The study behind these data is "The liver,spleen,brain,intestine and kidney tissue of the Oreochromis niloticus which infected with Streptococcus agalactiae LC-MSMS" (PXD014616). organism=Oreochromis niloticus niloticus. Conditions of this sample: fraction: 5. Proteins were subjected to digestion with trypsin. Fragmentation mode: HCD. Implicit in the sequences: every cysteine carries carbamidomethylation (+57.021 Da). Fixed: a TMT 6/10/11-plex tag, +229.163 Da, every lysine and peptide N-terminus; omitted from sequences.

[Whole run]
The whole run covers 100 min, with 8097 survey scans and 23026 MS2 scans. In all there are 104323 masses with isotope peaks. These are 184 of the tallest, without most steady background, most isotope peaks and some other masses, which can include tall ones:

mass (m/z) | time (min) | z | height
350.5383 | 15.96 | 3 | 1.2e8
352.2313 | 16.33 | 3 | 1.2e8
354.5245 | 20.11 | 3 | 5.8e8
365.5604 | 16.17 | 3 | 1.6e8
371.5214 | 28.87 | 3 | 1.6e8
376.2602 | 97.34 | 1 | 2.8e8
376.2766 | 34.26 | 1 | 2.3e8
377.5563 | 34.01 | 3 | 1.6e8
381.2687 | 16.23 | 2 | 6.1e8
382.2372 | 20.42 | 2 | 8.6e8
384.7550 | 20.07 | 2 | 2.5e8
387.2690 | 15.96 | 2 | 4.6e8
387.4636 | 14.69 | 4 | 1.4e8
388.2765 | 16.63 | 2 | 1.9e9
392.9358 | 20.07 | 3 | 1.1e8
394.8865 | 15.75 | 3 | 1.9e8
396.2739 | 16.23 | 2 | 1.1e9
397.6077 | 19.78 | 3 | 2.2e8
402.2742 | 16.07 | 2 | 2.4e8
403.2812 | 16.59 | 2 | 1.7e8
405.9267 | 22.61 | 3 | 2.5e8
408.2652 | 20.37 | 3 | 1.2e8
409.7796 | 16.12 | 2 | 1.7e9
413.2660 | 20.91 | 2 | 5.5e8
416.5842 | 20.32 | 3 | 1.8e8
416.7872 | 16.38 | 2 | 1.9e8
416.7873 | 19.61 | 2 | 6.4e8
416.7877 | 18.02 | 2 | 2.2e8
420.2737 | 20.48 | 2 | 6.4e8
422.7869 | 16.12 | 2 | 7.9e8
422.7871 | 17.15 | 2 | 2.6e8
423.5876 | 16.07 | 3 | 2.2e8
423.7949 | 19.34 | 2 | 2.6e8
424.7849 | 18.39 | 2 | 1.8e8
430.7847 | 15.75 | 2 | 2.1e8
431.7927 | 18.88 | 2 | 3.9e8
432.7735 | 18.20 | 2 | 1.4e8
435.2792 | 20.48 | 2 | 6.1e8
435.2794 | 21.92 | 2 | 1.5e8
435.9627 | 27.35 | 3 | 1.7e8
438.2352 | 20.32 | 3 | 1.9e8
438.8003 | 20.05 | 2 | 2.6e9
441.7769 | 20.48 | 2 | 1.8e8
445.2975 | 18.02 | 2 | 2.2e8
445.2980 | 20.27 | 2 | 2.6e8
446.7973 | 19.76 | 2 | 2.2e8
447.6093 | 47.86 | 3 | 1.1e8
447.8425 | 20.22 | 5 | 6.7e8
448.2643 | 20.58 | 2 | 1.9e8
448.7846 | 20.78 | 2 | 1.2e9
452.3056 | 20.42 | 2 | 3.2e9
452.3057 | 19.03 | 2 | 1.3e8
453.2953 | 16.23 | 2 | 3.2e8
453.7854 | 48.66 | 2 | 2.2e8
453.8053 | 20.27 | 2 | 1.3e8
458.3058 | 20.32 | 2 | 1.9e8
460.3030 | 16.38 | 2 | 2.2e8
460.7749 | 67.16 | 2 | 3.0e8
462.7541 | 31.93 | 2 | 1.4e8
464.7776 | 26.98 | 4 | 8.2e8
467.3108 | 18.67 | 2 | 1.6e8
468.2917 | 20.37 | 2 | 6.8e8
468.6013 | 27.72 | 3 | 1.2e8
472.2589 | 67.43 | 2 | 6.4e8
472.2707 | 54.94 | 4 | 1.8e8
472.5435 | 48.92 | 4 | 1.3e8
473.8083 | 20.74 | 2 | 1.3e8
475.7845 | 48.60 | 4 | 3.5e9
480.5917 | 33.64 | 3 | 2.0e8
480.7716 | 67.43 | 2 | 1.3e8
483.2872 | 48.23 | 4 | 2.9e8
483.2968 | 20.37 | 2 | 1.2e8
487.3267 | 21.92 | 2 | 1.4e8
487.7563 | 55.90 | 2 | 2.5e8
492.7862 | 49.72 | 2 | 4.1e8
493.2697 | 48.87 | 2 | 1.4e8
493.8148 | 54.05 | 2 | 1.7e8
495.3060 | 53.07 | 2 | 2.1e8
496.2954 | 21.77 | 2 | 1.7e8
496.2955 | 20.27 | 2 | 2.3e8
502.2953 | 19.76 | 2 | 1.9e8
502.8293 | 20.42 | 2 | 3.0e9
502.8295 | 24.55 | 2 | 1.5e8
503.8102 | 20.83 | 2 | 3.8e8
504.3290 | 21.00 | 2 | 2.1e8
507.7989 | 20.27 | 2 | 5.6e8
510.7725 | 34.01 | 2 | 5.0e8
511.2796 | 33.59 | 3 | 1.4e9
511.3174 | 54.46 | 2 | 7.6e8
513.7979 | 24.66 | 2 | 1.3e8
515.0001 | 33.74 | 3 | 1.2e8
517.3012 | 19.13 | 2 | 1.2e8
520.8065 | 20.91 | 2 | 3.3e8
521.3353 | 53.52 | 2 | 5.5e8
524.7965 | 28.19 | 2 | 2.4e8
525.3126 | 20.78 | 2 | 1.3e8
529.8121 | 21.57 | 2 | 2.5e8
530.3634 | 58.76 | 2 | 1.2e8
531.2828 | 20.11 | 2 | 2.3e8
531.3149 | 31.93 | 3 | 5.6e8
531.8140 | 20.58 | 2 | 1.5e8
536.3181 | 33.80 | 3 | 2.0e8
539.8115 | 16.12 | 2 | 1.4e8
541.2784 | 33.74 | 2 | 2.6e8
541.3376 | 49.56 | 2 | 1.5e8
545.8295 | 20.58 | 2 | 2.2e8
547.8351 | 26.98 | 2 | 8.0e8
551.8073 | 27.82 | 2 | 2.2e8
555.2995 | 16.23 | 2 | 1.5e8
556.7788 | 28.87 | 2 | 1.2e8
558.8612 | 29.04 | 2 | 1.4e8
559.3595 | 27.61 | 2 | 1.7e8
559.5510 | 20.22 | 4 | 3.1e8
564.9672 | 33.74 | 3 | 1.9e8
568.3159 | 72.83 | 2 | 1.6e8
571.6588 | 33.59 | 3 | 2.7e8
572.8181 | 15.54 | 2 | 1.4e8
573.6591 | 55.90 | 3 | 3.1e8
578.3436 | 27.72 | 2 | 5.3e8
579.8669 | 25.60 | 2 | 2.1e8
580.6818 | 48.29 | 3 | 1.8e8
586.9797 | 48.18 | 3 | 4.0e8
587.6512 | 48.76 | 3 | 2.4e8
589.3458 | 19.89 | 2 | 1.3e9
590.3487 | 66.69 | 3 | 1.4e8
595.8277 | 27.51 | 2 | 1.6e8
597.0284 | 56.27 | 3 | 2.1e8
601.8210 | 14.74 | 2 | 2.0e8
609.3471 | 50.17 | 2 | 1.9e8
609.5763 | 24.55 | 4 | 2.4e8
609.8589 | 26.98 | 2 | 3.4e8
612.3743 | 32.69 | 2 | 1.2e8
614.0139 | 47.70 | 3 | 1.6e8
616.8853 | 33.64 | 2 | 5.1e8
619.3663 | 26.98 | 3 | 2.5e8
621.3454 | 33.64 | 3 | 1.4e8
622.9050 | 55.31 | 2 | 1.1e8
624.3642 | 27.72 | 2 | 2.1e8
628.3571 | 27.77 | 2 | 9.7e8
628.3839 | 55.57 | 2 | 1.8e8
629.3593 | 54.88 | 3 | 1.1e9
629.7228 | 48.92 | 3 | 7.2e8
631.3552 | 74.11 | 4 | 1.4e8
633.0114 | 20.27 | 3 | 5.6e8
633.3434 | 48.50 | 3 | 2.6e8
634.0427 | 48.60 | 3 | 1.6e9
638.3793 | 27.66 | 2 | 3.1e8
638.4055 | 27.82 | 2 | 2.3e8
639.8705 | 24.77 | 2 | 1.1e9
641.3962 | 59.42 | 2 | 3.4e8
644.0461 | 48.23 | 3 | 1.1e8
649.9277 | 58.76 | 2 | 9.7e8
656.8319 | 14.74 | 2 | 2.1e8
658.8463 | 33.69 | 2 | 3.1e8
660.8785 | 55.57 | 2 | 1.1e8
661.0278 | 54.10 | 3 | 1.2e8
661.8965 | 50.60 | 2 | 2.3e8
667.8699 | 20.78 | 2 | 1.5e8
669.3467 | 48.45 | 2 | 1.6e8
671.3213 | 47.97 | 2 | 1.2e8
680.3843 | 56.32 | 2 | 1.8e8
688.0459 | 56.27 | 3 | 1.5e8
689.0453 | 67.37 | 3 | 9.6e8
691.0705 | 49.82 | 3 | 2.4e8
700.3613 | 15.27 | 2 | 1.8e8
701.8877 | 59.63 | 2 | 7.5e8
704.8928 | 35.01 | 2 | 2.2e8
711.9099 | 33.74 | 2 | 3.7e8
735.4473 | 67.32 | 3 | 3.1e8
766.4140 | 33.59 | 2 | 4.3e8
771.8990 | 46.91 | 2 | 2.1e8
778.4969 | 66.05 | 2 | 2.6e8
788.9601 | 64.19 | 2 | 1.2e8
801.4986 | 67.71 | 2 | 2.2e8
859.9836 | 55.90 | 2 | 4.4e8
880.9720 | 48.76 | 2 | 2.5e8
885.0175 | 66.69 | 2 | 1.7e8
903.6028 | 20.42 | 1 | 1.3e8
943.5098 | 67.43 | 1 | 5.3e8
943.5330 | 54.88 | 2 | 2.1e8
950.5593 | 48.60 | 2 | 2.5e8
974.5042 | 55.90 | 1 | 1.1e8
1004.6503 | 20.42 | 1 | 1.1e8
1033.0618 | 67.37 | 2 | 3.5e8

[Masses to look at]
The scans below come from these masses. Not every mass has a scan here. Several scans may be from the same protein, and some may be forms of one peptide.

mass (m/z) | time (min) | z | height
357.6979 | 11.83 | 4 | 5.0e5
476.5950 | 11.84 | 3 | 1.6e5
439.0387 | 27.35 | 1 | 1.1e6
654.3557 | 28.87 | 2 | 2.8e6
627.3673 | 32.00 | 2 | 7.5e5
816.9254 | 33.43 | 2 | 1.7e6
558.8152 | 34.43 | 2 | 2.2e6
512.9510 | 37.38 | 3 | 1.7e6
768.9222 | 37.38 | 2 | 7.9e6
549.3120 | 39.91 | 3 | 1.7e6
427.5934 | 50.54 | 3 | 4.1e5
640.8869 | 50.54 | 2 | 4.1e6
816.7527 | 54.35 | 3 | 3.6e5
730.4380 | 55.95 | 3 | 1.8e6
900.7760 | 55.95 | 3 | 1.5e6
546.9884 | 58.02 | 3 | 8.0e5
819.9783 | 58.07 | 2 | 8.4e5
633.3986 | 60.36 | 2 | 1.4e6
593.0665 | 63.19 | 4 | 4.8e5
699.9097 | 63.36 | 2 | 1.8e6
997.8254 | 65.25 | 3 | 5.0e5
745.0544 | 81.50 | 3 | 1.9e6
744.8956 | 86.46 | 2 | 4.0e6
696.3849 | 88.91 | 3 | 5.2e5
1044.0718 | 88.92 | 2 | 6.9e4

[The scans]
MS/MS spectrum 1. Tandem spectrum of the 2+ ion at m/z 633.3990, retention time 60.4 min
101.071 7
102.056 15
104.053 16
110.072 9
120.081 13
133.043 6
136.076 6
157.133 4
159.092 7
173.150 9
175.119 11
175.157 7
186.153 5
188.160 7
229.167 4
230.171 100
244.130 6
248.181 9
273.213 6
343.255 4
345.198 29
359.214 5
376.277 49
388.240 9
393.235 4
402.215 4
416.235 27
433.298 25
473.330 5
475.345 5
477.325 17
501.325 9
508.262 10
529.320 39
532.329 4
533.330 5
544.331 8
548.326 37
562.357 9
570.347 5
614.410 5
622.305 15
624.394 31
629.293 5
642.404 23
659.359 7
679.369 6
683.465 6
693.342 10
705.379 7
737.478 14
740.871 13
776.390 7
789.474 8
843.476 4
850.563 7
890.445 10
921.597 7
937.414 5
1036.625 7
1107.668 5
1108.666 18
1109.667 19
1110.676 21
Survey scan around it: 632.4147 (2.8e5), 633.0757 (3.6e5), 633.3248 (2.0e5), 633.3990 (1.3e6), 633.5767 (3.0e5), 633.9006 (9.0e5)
What each peak is: y1 (376.277); y2 (477.325); y3 (624.394); y4 (737.478); y5 (850.563); y6 (921.597); b1 (345.198); b2 (416.235); b3 (529.320); b4 (642.404); b5 (789.474); a2 (388.240); a3 (501.325); a4 (614.410); imm F (120.081); cleaved tag (230.171)
Shortlist:
- DALIFTK (secure, 99%)
From: Morc S5 domain-containing protein (zgc:152774, I3JCH3)

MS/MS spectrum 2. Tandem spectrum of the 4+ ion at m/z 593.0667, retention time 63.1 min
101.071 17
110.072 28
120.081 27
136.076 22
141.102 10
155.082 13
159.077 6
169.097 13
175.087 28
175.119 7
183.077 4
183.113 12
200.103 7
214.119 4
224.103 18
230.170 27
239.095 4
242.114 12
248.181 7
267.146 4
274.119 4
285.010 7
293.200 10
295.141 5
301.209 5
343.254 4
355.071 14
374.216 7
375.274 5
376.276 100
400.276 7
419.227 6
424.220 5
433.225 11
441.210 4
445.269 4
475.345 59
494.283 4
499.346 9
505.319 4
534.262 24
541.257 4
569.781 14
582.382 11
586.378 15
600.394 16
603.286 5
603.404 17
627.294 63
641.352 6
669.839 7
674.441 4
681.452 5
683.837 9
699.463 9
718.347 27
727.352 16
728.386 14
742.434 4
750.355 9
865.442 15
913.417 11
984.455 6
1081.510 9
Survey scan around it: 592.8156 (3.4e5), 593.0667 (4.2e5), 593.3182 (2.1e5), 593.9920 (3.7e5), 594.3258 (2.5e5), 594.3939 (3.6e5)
What each peak is: none
Shortlist: no reliable match

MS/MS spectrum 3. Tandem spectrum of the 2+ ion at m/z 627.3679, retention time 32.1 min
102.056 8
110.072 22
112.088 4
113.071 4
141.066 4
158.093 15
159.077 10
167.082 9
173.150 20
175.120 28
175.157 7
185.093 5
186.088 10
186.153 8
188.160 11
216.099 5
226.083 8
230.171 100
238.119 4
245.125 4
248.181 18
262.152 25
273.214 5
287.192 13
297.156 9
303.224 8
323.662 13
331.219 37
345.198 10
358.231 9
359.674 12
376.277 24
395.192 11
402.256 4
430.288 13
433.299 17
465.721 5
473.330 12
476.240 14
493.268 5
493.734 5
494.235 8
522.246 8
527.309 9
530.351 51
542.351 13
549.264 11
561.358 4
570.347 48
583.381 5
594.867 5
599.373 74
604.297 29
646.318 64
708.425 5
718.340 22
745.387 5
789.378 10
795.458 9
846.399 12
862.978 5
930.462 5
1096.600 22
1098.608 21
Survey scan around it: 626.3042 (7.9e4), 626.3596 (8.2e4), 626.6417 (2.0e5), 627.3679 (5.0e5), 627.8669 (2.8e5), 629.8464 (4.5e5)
What each peak is: y1 (376.277); y2 (433.299); y3 (561.358); y4 (708.425); y5 (795.458); b1 (287.192); b2 (358.231); cleaved tag (230.171)
Shortlist:
- GATSFQGK (probable, 90%)
From: NOP2/Sun RNA methyltransferase 6 (NSUN6, I3JFG3)
Likely co-fragmented peptide: DMQNAGTGGAVPSAESR [z=3] - y1 (175.120); y2 (262.152); b2 (476.240); y5 (549.264); b3 (604.297); y6 (646.318); b4 (718.340); y7 (745.387); b5 (789.378); b6 (846.399); y10 (930.462)

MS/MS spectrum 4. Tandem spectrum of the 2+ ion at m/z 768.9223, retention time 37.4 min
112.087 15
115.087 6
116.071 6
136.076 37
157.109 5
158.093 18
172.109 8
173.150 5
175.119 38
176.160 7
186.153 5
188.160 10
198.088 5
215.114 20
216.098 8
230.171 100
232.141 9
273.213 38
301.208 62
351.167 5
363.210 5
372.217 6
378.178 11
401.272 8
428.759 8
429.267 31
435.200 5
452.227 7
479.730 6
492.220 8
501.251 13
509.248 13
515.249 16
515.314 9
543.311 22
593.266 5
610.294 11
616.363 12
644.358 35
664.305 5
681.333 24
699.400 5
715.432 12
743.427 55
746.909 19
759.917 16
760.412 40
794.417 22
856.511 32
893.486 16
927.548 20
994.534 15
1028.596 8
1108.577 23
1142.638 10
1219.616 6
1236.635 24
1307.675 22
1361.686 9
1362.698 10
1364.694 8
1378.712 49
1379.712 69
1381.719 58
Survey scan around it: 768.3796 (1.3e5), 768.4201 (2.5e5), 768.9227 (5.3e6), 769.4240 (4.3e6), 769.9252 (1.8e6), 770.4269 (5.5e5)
What each peak is: y1 (175.119); y2 (232.141); y4 (452.227); y5 (509.248); y6 (610.294); y7 (681.333); y8 (794.417); y9 (893.486); y10 (994.534); y11 (1108.577); y12 (1236.635); b1 (301.208); b2 (429.267); b3 (543.311); b4 (644.358); b5 (743.427); b6 (856.511); b7 (927.548); b8 (1028.596); b10 (1142.638); y1-H2O (157.109); y1-NH3 (158.093); y2-NH3 (215.114); y3-NH3 (378.178); y4-NH3 (435.200); y5-NH3 (492.220); y6-NH3 (593.266); y7-NH3 (664.305); y12-NH3 (1219.616); a1 (273.213); a2 (401.272); a3 (515.314); a4 (616.363); a5 (715.432); p-H2O++ (759.917); p-NH3++ (760.412); int. NT-H2O (198.088); int. NT (216.098); imm R-NH3 (112.087); imm Y (136.076); cleaved tag (230.171)
Shortlist:
- AQNTVIATGGYGR (secure, 99%)
From: Succinate dehydrogenase [ubiquinone] flavoprotein subunit, mitochondrial (SDHA, I3JJX8)

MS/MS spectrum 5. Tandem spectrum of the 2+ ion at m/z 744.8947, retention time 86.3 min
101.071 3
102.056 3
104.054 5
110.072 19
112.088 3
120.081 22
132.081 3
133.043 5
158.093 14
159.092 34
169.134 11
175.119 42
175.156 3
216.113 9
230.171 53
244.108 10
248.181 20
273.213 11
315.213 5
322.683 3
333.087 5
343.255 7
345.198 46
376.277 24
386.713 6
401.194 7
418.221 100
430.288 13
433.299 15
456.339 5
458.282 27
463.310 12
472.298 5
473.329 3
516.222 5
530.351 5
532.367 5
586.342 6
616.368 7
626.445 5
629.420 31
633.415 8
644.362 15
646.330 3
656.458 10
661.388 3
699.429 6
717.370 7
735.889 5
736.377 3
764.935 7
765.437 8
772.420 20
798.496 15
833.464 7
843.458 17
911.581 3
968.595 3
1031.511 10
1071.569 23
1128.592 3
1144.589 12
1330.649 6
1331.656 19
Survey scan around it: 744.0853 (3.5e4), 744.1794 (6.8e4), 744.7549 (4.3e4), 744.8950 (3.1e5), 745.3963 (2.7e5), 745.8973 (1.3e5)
What each peak is: y1 (175.119); y3 (418.221); y5 (646.330); y6 (717.370); y8 (1031.511); y9 (1144.589); b1 (345.198); b2 (458.282); b3 (644.362); b4 (772.420); b5 (843.458); b7 (1071.569); b8 (1128.592); y1-NH3 (158.093); y3-NH3 (401.194); y4-NH3 (516.222); a2 (430.288); a3 (616.368); p-H2O++ (735.889); p-NH3++ (736.377); int. GW-CO (216.113); int. GW (244.108); imm Q (101.071); imm R-NH3 (112.088); imm W (159.092); cleaved tag (230.171)
Shortlist:
- DLWQALN(+0.98)GWR (secure, 99%)
From: Sorcin (sri, A0A669E2Z8)

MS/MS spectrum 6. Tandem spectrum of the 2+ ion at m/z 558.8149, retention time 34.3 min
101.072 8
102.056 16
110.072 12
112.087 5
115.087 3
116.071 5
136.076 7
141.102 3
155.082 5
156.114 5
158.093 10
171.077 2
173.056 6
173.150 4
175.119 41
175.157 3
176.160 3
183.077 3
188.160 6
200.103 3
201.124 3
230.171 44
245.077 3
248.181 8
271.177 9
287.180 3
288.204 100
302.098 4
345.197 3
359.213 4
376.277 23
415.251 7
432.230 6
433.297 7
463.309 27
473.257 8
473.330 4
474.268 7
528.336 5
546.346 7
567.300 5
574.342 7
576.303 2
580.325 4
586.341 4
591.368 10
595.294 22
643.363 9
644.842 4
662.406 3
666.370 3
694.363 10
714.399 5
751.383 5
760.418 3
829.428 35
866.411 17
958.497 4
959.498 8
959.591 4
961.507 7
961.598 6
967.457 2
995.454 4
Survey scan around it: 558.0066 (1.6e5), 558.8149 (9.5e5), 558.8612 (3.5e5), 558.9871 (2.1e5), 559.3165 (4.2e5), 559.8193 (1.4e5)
What each peak is: y1 (175.119); y2 (288.204); b1 (359.213); b2 (473.257); b3 (586.341); b4 (714.399); b5 (829.428); y1-NH3 (158.093); y2-NH3 (271.177); imm Q (101.072); imm E (102.056); imm R-NH3 (112.087); cleaved tag (230.171)
Shortlist:
- ENIQDLR (favoured, 75%)
- none of these (outside chance, 25%)
From: SKICH domain-containing protein (calcoco2, I3KP83), if the peptide is right

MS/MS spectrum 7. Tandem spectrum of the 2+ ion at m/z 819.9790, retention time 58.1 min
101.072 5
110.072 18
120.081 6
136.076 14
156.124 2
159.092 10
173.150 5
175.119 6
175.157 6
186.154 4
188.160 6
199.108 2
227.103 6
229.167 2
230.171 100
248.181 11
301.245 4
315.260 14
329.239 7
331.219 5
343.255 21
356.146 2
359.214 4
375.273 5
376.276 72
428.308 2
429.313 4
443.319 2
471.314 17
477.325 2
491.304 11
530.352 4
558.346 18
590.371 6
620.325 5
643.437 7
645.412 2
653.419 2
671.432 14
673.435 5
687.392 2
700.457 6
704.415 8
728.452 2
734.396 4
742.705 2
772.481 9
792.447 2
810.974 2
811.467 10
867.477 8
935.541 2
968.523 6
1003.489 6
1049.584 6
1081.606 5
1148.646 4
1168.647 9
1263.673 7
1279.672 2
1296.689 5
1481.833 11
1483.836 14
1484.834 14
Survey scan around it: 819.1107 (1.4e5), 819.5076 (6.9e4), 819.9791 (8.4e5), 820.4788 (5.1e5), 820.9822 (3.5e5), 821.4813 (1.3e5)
What each peak is: y1 (376.276); y2 (491.304); y3 (590.371); y4 (704.415); y5 (867.477); y6 (968.523); y7 (1081.606); y8 (1168.647); y9 (1296.689); b1 (343.255); b2 (471.314); b3 (558.346); b4 (671.432); b5 (772.481); b6 (935.541); b7 (1049.584); b8 (1148.646); b9 (1263.673); y4-NH3 (687.392); y9-NH3 (1279.672); b4-H2O (653.419); a1 (315.260); a2 (443.319); a3 (530.352); a4 (643.437); p-H2O++ (810.974); p-NH3++ (811.467); imm Q (101.072); imm Y (136.076); cleaved tag (230.171)
Shortlist:
- LQSLTYNVDK (secure, 99%)
From: SKICH domain-containing protein (calcoco2, I3KP83)

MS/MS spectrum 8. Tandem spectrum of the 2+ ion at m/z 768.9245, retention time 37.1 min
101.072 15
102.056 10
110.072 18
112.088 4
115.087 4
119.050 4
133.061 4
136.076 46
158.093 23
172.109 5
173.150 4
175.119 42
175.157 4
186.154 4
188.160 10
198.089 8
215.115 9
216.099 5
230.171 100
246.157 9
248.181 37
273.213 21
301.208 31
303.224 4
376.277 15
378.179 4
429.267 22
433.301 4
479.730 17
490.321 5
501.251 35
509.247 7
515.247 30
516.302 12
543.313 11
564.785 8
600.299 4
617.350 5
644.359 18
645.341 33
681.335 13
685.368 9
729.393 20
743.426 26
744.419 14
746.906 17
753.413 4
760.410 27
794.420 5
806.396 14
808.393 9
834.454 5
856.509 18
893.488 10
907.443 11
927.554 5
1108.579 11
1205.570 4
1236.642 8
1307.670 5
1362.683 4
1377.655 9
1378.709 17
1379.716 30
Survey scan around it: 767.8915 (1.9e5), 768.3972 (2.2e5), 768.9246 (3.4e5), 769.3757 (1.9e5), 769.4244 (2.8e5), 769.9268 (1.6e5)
The same precursor as scan 4 and at about the same time. Recurring here: that scan's b7, y1, y5, y7, y8, y9, y11 and y12.
What each peak is: y1 (175.119); y5 (509.247); y7 (681.335); y8 (794.420); y9 (893.488); y11 (1108.579); y12 (1236.642); b1 (301.208); b2 (429.267); b3 (543.313); b4 (644.359); b5 (743.426); b6 (856.509); b7 (927.554); y1-NH3 (158.093); y2-NH3 (215.115); y3-NH3 (378.179); a1 (273.213); p-NH3++ (760.410); int. TGG-H2O (198.089); int. TGG (216.099); imm Q (101.072); imm R-NH3 (112.088); imm Y (136.076); cleaved tag (230.171)
Shortlist:
- AQNTVIATGGYGR (secure, 99%)
From: Succinate dehydrogenase [ubiquinone] flavoprotein subunit, mitochondrial (SDHA, I3JJX8)

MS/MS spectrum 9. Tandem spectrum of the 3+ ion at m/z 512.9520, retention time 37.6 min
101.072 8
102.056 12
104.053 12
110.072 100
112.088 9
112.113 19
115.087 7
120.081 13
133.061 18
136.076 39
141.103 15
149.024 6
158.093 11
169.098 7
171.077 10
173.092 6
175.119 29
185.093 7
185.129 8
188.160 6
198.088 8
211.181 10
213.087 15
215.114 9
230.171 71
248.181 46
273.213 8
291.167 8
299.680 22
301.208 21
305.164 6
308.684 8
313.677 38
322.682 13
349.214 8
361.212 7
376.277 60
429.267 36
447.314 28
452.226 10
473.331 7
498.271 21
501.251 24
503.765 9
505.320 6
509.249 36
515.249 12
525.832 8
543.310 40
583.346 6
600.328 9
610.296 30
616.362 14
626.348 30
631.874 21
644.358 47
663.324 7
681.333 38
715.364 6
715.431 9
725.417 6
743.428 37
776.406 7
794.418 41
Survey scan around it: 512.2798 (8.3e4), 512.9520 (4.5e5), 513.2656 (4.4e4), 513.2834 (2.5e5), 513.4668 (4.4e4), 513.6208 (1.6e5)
Same neutral mass as scan 8, at another charge and at about the same time. Recurring here: scan 8's b2, b3, b4, b5, y1, y5, y7 and y8.
What each peak is: y1 (175.119); y4 (452.226); y5 (509.249); y6 (610.296); y7 (681.333); y8 (794.418); b1 (301.208); b2 (429.267); b3 (543.310); b4 (644.358); b5 (743.428); y1-NH3 (158.093); y2-NH3 (215.114); y7-H2O (663.324); y8-H2O (776.406); b4-H2O (626.348); b5-H2O (725.417); a1 (273.213); a4 (616.362); a5 (715.431); imm Q (101.072); imm R-NH3 (112.088); imm Y (136.076); cleaved tag (230.171)
Shortlist:
- AQNTVIATGGYGR (secure, 99%)
From: Succinate dehydrogenase [ubiquinone] flavoprotein subunit, mitochondrial (SDHA, I3JJX8)

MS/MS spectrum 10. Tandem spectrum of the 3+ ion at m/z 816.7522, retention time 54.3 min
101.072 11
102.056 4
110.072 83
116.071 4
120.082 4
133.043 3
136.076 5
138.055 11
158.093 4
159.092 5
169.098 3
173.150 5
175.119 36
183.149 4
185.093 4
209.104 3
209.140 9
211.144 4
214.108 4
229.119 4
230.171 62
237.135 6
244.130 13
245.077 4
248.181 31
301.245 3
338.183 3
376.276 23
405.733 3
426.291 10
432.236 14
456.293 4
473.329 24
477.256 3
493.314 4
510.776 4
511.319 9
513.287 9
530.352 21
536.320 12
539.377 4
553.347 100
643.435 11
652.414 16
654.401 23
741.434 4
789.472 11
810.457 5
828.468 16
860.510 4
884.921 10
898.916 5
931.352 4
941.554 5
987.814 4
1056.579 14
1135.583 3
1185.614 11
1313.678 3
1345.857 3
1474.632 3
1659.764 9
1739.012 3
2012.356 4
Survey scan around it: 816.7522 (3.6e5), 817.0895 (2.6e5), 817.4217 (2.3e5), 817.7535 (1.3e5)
What each peak is: y1 (175.119); y4 (456.293); y5 (553.347); y6 (652.414); y7 (789.472); y8 (860.510); y9++ (510.776); b2 (426.291); b3 (539.377); b4 (654.401); b5 (741.434); b6 (828.468); b7 (941.554); b8 (1056.579); b9 (1185.614); b10 (1313.678); b13 (1659.764); b14++ (898.916); y1-NH3 (158.093); y5-NH3 (536.320); b6-H2O (810.457); int. PA (169.098); int. AH (209.104); int. HV-CO (209.140); int. ID (229.119); int. HV (237.135); int. DE (245.077); imm Q (101.072); imm E (102.056); imm H (110.072); imm C(cam) (133.043); cleaved tag (230.171)
Shortlist:
- PVIDSSLDEQDCAHVPPAIR (secure, 99%)
From: Succinate dehydrogenase [ubiquinone] flavoprotein subunit, mitochondrial (SDHA, I3JJX8)

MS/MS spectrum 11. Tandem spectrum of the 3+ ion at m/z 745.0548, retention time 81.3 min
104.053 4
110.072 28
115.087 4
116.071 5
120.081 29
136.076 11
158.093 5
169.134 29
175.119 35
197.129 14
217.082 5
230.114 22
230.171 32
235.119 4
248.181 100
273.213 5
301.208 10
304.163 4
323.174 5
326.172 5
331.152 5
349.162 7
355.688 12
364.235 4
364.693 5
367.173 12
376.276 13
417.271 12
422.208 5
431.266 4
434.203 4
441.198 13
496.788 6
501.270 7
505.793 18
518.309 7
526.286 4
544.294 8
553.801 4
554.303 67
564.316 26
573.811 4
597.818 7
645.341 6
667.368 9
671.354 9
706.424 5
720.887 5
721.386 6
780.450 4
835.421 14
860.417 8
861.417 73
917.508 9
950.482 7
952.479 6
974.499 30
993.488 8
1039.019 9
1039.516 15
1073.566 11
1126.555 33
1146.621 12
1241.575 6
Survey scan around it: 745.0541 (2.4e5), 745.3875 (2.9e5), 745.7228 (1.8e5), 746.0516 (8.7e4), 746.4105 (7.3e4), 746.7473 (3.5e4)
What each peak is: none
Shortlist: no reliable match

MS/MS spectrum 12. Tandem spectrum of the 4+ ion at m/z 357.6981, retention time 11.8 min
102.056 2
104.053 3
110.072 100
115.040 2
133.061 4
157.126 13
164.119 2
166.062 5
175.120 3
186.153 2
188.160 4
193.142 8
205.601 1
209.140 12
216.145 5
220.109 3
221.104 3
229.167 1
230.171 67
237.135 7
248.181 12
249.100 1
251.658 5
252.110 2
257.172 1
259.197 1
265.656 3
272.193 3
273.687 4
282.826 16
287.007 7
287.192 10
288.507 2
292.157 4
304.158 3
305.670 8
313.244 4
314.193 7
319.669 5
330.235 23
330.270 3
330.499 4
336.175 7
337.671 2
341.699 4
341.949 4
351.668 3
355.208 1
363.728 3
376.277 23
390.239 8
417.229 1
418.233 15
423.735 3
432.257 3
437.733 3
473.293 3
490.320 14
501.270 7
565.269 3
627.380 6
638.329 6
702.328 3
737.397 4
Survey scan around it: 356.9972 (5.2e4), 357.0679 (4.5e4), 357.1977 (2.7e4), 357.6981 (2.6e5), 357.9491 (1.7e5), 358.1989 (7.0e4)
What each peak is: y1 (376.277); y2 (490.320); y3 (627.380); y3++ (314.193); y4++ (363.728); y5++ (432.257); y5+++ (288.507); b1 (287.192); b2 (418.233); b3 (565.269); b4 (702.328); b4++ (351.668); y2-NH3 (473.293); b3-CH4SO (501.270); b4-CH4SO (638.329); b5-CH4SO (737.397); a1 (259.197); a2 (390.239); p-CH4SO++++ (341.699); int. HV-CO (209.140); int. HV (237.135); int. HN (252.110); imm M (104.053); imm H (110.072); cleaved tag (230.171); p-CH4SO++++ isotope (341.949)
Shortlist:
- GMM(+15.99)HVHNK (secure, 98%)
From: Glucosamine-6-phosphate isomerase (GNPDA1, A0A669DNE6)

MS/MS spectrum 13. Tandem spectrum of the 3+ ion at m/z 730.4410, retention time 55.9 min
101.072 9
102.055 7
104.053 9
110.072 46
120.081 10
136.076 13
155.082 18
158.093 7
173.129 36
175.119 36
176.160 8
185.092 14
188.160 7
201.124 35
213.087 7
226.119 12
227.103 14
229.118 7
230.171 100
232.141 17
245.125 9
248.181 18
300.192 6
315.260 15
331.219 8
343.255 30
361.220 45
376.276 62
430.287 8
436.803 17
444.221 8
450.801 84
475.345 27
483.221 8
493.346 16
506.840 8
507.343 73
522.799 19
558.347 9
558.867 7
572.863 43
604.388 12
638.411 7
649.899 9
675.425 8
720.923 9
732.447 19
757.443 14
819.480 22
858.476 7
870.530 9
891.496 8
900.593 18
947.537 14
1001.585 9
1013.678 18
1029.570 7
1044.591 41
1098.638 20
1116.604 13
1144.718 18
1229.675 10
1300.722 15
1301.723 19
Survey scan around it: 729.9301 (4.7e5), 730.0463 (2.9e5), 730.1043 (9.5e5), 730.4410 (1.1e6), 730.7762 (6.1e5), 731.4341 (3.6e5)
What each peak is: none
Shortlist: no confident match

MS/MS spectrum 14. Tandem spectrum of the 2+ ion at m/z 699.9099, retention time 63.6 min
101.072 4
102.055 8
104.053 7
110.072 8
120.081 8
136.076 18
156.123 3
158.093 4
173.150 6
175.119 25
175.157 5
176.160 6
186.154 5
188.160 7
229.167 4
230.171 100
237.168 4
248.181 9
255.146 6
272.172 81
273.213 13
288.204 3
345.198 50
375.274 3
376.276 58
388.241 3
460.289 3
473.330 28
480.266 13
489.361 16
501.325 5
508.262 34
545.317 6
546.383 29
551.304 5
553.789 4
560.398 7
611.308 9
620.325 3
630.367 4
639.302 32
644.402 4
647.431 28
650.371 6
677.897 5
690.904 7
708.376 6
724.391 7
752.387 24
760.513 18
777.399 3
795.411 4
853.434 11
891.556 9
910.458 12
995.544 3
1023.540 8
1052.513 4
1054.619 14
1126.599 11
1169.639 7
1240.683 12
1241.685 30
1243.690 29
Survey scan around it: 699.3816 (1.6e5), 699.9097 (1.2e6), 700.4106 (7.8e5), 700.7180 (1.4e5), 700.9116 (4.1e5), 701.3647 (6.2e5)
What each peak is: y1 (376.276); y2 (489.361); y3 (546.383); y4 (647.431); y5 (760.513); y6 (891.556); y7 (1054.619); b1 (345.198); b2 (508.262); b3 (639.302); b4 (752.387); b5 (853.434); b6 (910.458); b7 (1023.540); a2 (480.266); a3 (611.308); a4 (724.391); a7 (995.544); p-H2O++ (690.904); imm M (104.053); imm Y (136.076); cleaved tag (230.171)
Shortlist:
- DYMLTGLK (secure, 99%)
From: Protein XRP2 (RP2, I3JAA0)

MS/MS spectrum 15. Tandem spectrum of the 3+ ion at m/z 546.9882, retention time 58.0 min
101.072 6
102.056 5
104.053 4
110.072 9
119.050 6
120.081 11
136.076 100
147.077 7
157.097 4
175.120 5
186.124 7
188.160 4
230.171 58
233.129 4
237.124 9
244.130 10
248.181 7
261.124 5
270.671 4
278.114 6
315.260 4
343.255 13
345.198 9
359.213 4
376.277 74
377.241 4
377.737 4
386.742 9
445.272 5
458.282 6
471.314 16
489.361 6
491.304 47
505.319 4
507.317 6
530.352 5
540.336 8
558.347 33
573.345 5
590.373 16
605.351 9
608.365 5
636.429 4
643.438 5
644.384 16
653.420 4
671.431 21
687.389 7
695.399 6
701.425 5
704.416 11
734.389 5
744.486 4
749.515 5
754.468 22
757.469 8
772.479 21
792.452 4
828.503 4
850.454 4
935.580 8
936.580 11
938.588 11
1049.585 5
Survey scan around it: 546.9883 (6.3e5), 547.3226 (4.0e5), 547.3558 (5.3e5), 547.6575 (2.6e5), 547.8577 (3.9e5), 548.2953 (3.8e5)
The same neutral mass as scan 7, at another charge and at about the same time. Shared peaks include scan 7's b3, b4, b5, b7, y1, y2, y3 and y4.
What each peak is: y1 (376.277); y2 (491.304); y3 (590.373); y4 (704.416); b1 (343.255); b2 (471.314); b3 (558.347); b4 (671.431); b5 (772.479); b7 (1049.585); y3-NH3 (573.345); y4-NH3 (687.389); y5-NH3 (850.454); b3-H2O (540.336); b4-H2O (653.420); b5-H2O (754.468); a1 (315.260); a3 (530.352); a4 (643.438); a5 (744.486); int. YN (278.114); imm Q (101.072); imm Y (136.076); cleaved tag (230.171)
Shortlist:
- LQSLTYNVDK (secure, 99%)
From: SKICH domain-containing protein (calcoco2, I3KP83)

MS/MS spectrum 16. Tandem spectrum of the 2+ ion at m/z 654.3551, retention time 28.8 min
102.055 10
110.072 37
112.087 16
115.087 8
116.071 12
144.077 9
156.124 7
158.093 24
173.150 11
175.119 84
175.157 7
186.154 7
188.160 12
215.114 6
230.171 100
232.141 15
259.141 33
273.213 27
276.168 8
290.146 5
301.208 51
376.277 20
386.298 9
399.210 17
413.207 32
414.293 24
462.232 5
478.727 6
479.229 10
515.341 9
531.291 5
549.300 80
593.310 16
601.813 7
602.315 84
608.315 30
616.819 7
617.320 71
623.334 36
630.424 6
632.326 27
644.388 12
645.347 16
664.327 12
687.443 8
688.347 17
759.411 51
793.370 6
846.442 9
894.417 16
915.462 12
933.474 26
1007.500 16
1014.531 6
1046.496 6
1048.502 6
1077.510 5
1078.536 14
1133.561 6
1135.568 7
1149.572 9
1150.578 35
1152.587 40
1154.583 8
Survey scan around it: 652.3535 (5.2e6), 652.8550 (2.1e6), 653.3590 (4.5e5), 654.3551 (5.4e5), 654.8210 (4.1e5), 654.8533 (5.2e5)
What each peak is: y1 (175.119); y2 (276.168); y5 (549.300); y6 (664.327); y7 (793.370); y8 (894.417); y9 (1007.500); b1 (301.208); b2 (414.293); b3 (515.341); b4 (644.388); b5 (759.411); b6 (846.442); b7 (933.474); y1-NH3 (158.093); y2-NH3 (259.141); y5-H2O (531.291); b7-H2O (915.462); b8-H2O (1014.531); a1 (273.213); a2 (386.298); p-H2O++ (645.347); imm E (102.055); imm R-NH3 (112.087); cleaved tag (230.171)
Shortlist:
- ALTEDSSVTR (secure, 99%)
From: CLN8 transmembrane ER and ERGIC protein (CLN8, I3JMS9)

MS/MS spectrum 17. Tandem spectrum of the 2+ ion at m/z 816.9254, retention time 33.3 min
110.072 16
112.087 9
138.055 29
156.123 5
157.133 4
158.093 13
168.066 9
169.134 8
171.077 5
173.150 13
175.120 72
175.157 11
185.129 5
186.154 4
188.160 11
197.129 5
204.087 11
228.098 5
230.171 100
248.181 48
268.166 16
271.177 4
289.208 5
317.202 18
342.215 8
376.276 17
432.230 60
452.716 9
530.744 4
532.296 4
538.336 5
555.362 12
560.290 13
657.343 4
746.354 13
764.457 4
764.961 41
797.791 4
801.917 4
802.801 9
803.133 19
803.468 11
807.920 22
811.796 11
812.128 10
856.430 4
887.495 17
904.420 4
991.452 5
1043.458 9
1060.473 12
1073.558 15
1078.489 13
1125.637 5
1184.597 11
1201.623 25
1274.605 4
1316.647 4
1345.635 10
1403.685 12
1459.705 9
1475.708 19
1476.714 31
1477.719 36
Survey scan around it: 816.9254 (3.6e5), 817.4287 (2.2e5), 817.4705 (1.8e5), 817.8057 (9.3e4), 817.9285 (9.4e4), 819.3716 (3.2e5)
What each peak is: y1 (175.120); y5 (555.362); y9 (887.495); y11 (1073.558); y12 (1201.623); y13 (1316.647); b1 (317.202); b2 (432.230); b3 (560.290); b5 (746.354); b7 (904.420); b8 (991.452); b9 (1078.489); b11 (1274.605); b12 (1345.635); y1-NH3 (158.093); y2-NH3 (271.177); y3-NH3 (342.215); y5-NH3 (538.336); y12-NH3 (1184.597); b9-H2O (1060.473); a1 (289.208); a3 (532.296); p-H2O++ (807.920); int. PVA (268.166); imm R-NH3 (112.087); cleaved tag (230.171)
Shortlist:
- SDQGEGTSSPVALR (secure, 99%)
From: Zinc finger, C3HC-type containing 1 (ZC3HC1, I3K0L3)

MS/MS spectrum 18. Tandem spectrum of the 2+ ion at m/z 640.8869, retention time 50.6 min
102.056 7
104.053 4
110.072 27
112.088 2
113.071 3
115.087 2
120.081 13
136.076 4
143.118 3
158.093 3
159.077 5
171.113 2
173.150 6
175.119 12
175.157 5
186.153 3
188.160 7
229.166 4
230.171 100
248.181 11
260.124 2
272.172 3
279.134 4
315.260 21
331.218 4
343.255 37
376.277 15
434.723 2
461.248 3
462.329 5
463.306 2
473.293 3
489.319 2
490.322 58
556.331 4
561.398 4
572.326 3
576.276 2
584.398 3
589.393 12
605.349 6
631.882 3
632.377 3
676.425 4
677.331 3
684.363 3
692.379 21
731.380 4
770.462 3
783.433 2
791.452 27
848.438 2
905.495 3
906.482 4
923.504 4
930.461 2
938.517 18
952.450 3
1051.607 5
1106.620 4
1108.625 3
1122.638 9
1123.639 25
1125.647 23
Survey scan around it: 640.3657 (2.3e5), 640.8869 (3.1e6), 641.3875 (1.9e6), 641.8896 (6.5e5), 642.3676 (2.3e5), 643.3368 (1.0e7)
What each peak is: y1 (376.277); y3 (605.349); y4 (692.379); y6 (938.517); b1 (343.255); b2 (490.322); b3 (589.393); b4 (676.425); b5 (791.452); b6 (905.495); y2-NH3 (473.293); y6-NH3++ (461.248); a1 (315.260); a2 (462.329); a3 (561.398); p-H2O++ (631.882); p-NH3++ (632.377); imm F (120.081); cleaved tag (230.171)
Shortlist:
- LFVSDNK (secure, 99%)
From: Protein XRP2 (RP2, I3JAA0)
Likely co-fragmented peptide: TPGAMENPLVMHQLR [z=3] - y1 (175.119); b4 (556.331); y5 (684.363); y6 (783.433); b7 (930.461)

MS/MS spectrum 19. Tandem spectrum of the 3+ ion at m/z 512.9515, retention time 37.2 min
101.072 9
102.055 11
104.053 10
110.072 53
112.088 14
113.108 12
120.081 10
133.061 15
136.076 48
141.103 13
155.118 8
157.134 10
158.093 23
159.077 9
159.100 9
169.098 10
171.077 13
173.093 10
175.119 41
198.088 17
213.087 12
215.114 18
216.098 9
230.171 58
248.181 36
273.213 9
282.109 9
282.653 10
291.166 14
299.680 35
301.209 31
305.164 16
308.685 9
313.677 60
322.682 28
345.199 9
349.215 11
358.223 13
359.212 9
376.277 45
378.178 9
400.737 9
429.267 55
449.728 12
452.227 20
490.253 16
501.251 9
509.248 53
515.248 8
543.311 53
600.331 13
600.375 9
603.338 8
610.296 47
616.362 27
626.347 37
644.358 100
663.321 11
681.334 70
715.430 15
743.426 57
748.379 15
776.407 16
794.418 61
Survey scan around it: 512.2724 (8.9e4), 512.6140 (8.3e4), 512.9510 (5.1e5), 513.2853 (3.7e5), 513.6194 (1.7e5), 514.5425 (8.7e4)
Same precursor as scan 9 and at about the same time. The peaks in common include that scan's b4, b5, y1, y4, y5, y6, y7 and y8.
What each peak is: y1 (175.119); y4 (452.227); y5 (509.248); y6 (610.296); y7 (681.334); y8 (794.418); b1 (301.209); b2 (429.267); b3 (543.311); b4 (644.358); b5 (743.426); y1-NH3 (158.093); y2-NH3 (215.114); y3-NH3 (378.178); y7-H2O (663.321); y8-H2O (776.407); b4-H2O (626.347); a1 (273.213); a4 (616.362); a5 (715.430); int. TG (159.077); int. AT (173.093); int. NT-H2O (198.088); int. NT (216.098); imm Q (101.072); imm R-NH3 (112.088); imm Y (136.076); cleaved tag (230.171)
Shortlist:
- AQNTVIATGGYGR (secure, 99%)
From: Succinate dehydrogenase [ubiquinone] flavoprotein subunit, mitochondrial (SDHA, I3JJX8)

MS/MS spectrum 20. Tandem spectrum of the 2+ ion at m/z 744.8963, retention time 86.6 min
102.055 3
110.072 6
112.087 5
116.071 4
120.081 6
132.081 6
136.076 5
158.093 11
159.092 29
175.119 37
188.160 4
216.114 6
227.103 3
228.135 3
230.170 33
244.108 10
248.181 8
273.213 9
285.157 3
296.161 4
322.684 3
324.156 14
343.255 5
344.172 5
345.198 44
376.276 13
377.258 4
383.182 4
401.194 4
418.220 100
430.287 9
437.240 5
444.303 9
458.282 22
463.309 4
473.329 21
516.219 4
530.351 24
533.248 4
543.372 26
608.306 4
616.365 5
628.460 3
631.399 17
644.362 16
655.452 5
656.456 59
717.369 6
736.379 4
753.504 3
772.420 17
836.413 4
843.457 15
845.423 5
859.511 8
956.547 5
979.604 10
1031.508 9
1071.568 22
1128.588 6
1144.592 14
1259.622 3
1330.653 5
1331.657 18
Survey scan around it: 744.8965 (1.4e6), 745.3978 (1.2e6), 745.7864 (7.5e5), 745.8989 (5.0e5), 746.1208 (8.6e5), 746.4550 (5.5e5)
The same precursor as scan 5 and at about the same time. Recurring here: that scan's b5, b7, b8, y1, y3, y6, y8 and y9.
What each peak is: y1 (175.119); y3 (418.220); y4 (533.248); y6 (717.369); y7 (845.423); y8 (1031.508); y9 (1144.592); b1 (345.198); b2 (458.282); b3 (644.362); b4 (772.420); b5 (843.457); b6 (956.547); b7 (1071.568); b8 (1128.588); y1-NH3 (158.093); y2-NH3 (344.172); y3-NH3 (401.194); y4-NH3 (516.219); a2 (430.287); a3 (616.365); p-NH3++ (736.379); int. GW-CO (216.114); int. GW (244.108); imm R-NH3 (112.087); imm W (159.092); cleaved tag (230.170)
Shortlist:
- DLWQALN(+0.98)GWR (secure, 99%)
From: Sorcin (sri, A0A669E2Z8)

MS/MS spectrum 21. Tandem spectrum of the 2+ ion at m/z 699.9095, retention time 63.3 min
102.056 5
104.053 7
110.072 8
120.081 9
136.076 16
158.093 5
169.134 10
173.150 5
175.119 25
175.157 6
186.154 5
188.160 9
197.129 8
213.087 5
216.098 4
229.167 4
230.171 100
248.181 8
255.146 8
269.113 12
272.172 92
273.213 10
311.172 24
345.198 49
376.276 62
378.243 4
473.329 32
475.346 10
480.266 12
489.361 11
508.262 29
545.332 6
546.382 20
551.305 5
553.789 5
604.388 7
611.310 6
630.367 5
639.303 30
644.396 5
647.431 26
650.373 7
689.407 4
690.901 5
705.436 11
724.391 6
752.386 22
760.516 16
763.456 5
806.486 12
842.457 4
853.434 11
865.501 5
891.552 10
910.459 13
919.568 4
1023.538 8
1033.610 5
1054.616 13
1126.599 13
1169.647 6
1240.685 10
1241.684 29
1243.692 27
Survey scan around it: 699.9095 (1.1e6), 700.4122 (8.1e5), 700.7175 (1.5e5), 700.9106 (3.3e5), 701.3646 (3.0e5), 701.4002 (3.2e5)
The same precursor as scan 14 and at about the same time. Shared peaks include scan 14's b7, y1, y2, y3, y4, y5, y6 and y7.
What each peak is: y1 (376.276); y2 (489.361); y3 (546.382); y4 (647.431); y5 (760.516); y6 (891.552); y7 (1054.616); b1 (345.198); b2 (508.262); b3 (639.303); b4 (752.386); b5 (853.434); b6 (910.459); b7 (1023.538); a2 (480.266); a3 (611.310); a4 (724.391); p-H2O++ (690.901); imm M (104.053); imm Y (136.076); cleaved tag (230.171)
Shortlist:
- DYMLTGLK (secure, 99%)
From: Protein XRP2 (RP2, I3JAA0)

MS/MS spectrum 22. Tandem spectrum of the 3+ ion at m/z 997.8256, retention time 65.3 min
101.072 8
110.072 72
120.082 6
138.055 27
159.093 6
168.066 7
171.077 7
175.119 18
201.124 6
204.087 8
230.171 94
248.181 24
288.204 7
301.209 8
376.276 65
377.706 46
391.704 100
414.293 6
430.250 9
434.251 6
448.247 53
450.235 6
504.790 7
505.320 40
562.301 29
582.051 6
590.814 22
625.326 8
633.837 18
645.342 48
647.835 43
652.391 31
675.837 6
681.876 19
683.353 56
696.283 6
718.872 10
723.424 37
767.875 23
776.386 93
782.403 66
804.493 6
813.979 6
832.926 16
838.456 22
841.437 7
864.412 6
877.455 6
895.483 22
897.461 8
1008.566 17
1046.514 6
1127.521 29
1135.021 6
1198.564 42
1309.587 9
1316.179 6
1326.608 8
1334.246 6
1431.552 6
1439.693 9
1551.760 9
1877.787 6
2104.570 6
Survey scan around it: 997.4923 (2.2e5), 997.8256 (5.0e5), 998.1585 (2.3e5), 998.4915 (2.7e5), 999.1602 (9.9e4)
What each peak is: y1 (376.276); y2 (505.320); y3 (652.391); y4 (723.424); y5 (838.456); y7 (1127.521); y8 (1198.564); y9 (1326.608); y10 (1439.693); b1 (301.209); b2 (430.250); b4 (645.342); b5 (782.403); b5++ (391.704); b6 (895.483); b6++ (448.247); b7 (1008.566); b7++ (504.790); b8++ (562.301); b9++ (590.814); b10++ (647.835); b11++ (683.353); b12++ (718.872); b13 (1551.760); b13++ (776.386); b14++ (832.926); y9-NH3 (1309.587); b13-NH3++ (767.875); imm Q (101.072); imm H (110.072); imm F (120.082); cleaved tag (230.171)
Shortlist:
- AENTHILDGNAADLQAECDAFEK picked at isotope +1 (secure, 98%)
From: Glucosamine-6-phosphate isomerase (GNPDA1, A0A669DNE6)

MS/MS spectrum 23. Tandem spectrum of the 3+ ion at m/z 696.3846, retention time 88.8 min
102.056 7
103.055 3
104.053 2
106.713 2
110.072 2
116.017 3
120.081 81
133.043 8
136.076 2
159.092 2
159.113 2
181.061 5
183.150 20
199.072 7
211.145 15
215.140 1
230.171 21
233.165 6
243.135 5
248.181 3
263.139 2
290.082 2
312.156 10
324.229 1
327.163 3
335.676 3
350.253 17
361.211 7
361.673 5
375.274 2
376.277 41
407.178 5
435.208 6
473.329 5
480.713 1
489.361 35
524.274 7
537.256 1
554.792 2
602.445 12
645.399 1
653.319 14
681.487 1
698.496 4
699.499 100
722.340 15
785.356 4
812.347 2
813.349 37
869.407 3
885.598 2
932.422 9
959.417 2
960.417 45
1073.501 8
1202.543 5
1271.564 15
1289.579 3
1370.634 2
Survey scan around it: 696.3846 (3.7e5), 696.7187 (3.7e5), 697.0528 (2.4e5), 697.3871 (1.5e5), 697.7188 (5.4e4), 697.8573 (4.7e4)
What each peak is: y1 (376.277); y2 (489.361); y3 (602.445); y4 (699.499); y4++ (350.253); y6 (885.598); b1 (361.211); b2 (524.274); b3 (653.319); b4 (813.349); b5 (960.417); b6 (1073.501); b7 (1202.543); b8 (1289.579); y4-H2O (681.487); b8-H2O (1271.564); b9-H2O (1370.634); a4 (785.356); a5 (932.422); int. PL-CO (183.150); int. PL (211.145); int. IE-CO (215.140); int. IE (243.135); int. EC (290.082); int. PLL (324.229); imm E (102.056); imm M (104.053); imm F (120.081); imm C(cam) (133.043); imm Y (136.076); cleaved tag (230.171)
Shortlist:
- MYECFIESVPLLK (secure, 99%)
From: cAMP-dependent protein kinase type II-alpha regulatory subunit (PRKAR2A, I3J015)

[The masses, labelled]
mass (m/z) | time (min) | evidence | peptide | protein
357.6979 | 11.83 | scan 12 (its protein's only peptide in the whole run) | GMM(+15.99)HVHNK | GNPDA1 (rests on one peptide)
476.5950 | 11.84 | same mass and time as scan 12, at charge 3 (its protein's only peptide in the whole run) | GMM(+15.99)HVHNK | GNPDA1 (rests on one peptide)
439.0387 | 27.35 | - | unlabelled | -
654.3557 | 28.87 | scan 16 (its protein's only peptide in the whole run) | ALTEDSSVTR | CLN8 (rests on one peptide)
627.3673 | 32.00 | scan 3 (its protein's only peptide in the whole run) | GATSFQGK | NSUN6 (rests on one peptide)
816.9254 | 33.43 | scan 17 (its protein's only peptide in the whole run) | SDQGEGTSSPVALR | ZC3HC1 (rests on one peptide)
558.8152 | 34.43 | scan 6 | ENIQDLR (uncertain) | calcoco2, if the peptide is right
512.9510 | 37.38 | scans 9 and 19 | AQNTVIATGGYGR | SDHA
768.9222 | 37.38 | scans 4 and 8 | AQNTVIATGGYGR | SDHA
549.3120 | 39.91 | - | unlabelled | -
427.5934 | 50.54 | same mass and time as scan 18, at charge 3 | LFVSDNK | RP2
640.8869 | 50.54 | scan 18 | LFVSDNK | RP2
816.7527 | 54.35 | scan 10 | PVIDSSLDEQDCAHVPPAIR | SDHA
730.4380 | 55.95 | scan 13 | unlabelled | -
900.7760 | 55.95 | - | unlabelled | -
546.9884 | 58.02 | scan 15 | LQSLTYNVDK | calcoco2
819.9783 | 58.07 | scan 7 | LQSLTYNVDK | calcoco2
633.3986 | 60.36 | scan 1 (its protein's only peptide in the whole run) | DALIFTK | Morc S5 domain-containing protein (I3JCH3) (rests on one peptide)
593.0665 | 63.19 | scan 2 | unlabelled | -
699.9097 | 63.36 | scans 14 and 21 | DYMLTGLK | RP2
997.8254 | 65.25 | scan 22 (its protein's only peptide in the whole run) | AENTHILDGNAADLQAECDAFEK picked at isotope +1 | GNPDA1 (rests on one peptide)
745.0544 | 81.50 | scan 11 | unlabelled | -
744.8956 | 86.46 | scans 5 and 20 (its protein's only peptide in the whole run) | DLWQALN(+0.98)GWR | sri (rests on one peptide)
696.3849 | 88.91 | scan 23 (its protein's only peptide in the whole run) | MYECFIESVPLLK | PRKAR2A (rests on one peptide)
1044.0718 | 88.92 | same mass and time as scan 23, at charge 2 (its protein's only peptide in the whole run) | MYECFIESVPLLK | PRKAR2A (rests on one peptide)

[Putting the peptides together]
- Scans 4, 8, 9, 10 and 19: 2 peptides of Succinate dehydrogenase [ubiquinone] flavoprotein subunit, mitochondrial (SDHA, I3JJX8). These scans cover residues 248-260 and 642-661 of its 663 residues.
- Scans 12 and 22: 2 peptides of Glucosamine-6-phosphate isomerase (GNPDA1, A0A669DNE6). These scans cover residues 101-123 and 257-264 of its 276 residues.
- Scans 14, 18 and 21: 2 peptides of Protein XRP2 (RP2, I3JAA0). These scans cover residues 60-67 and 346-352 of its 372 residues.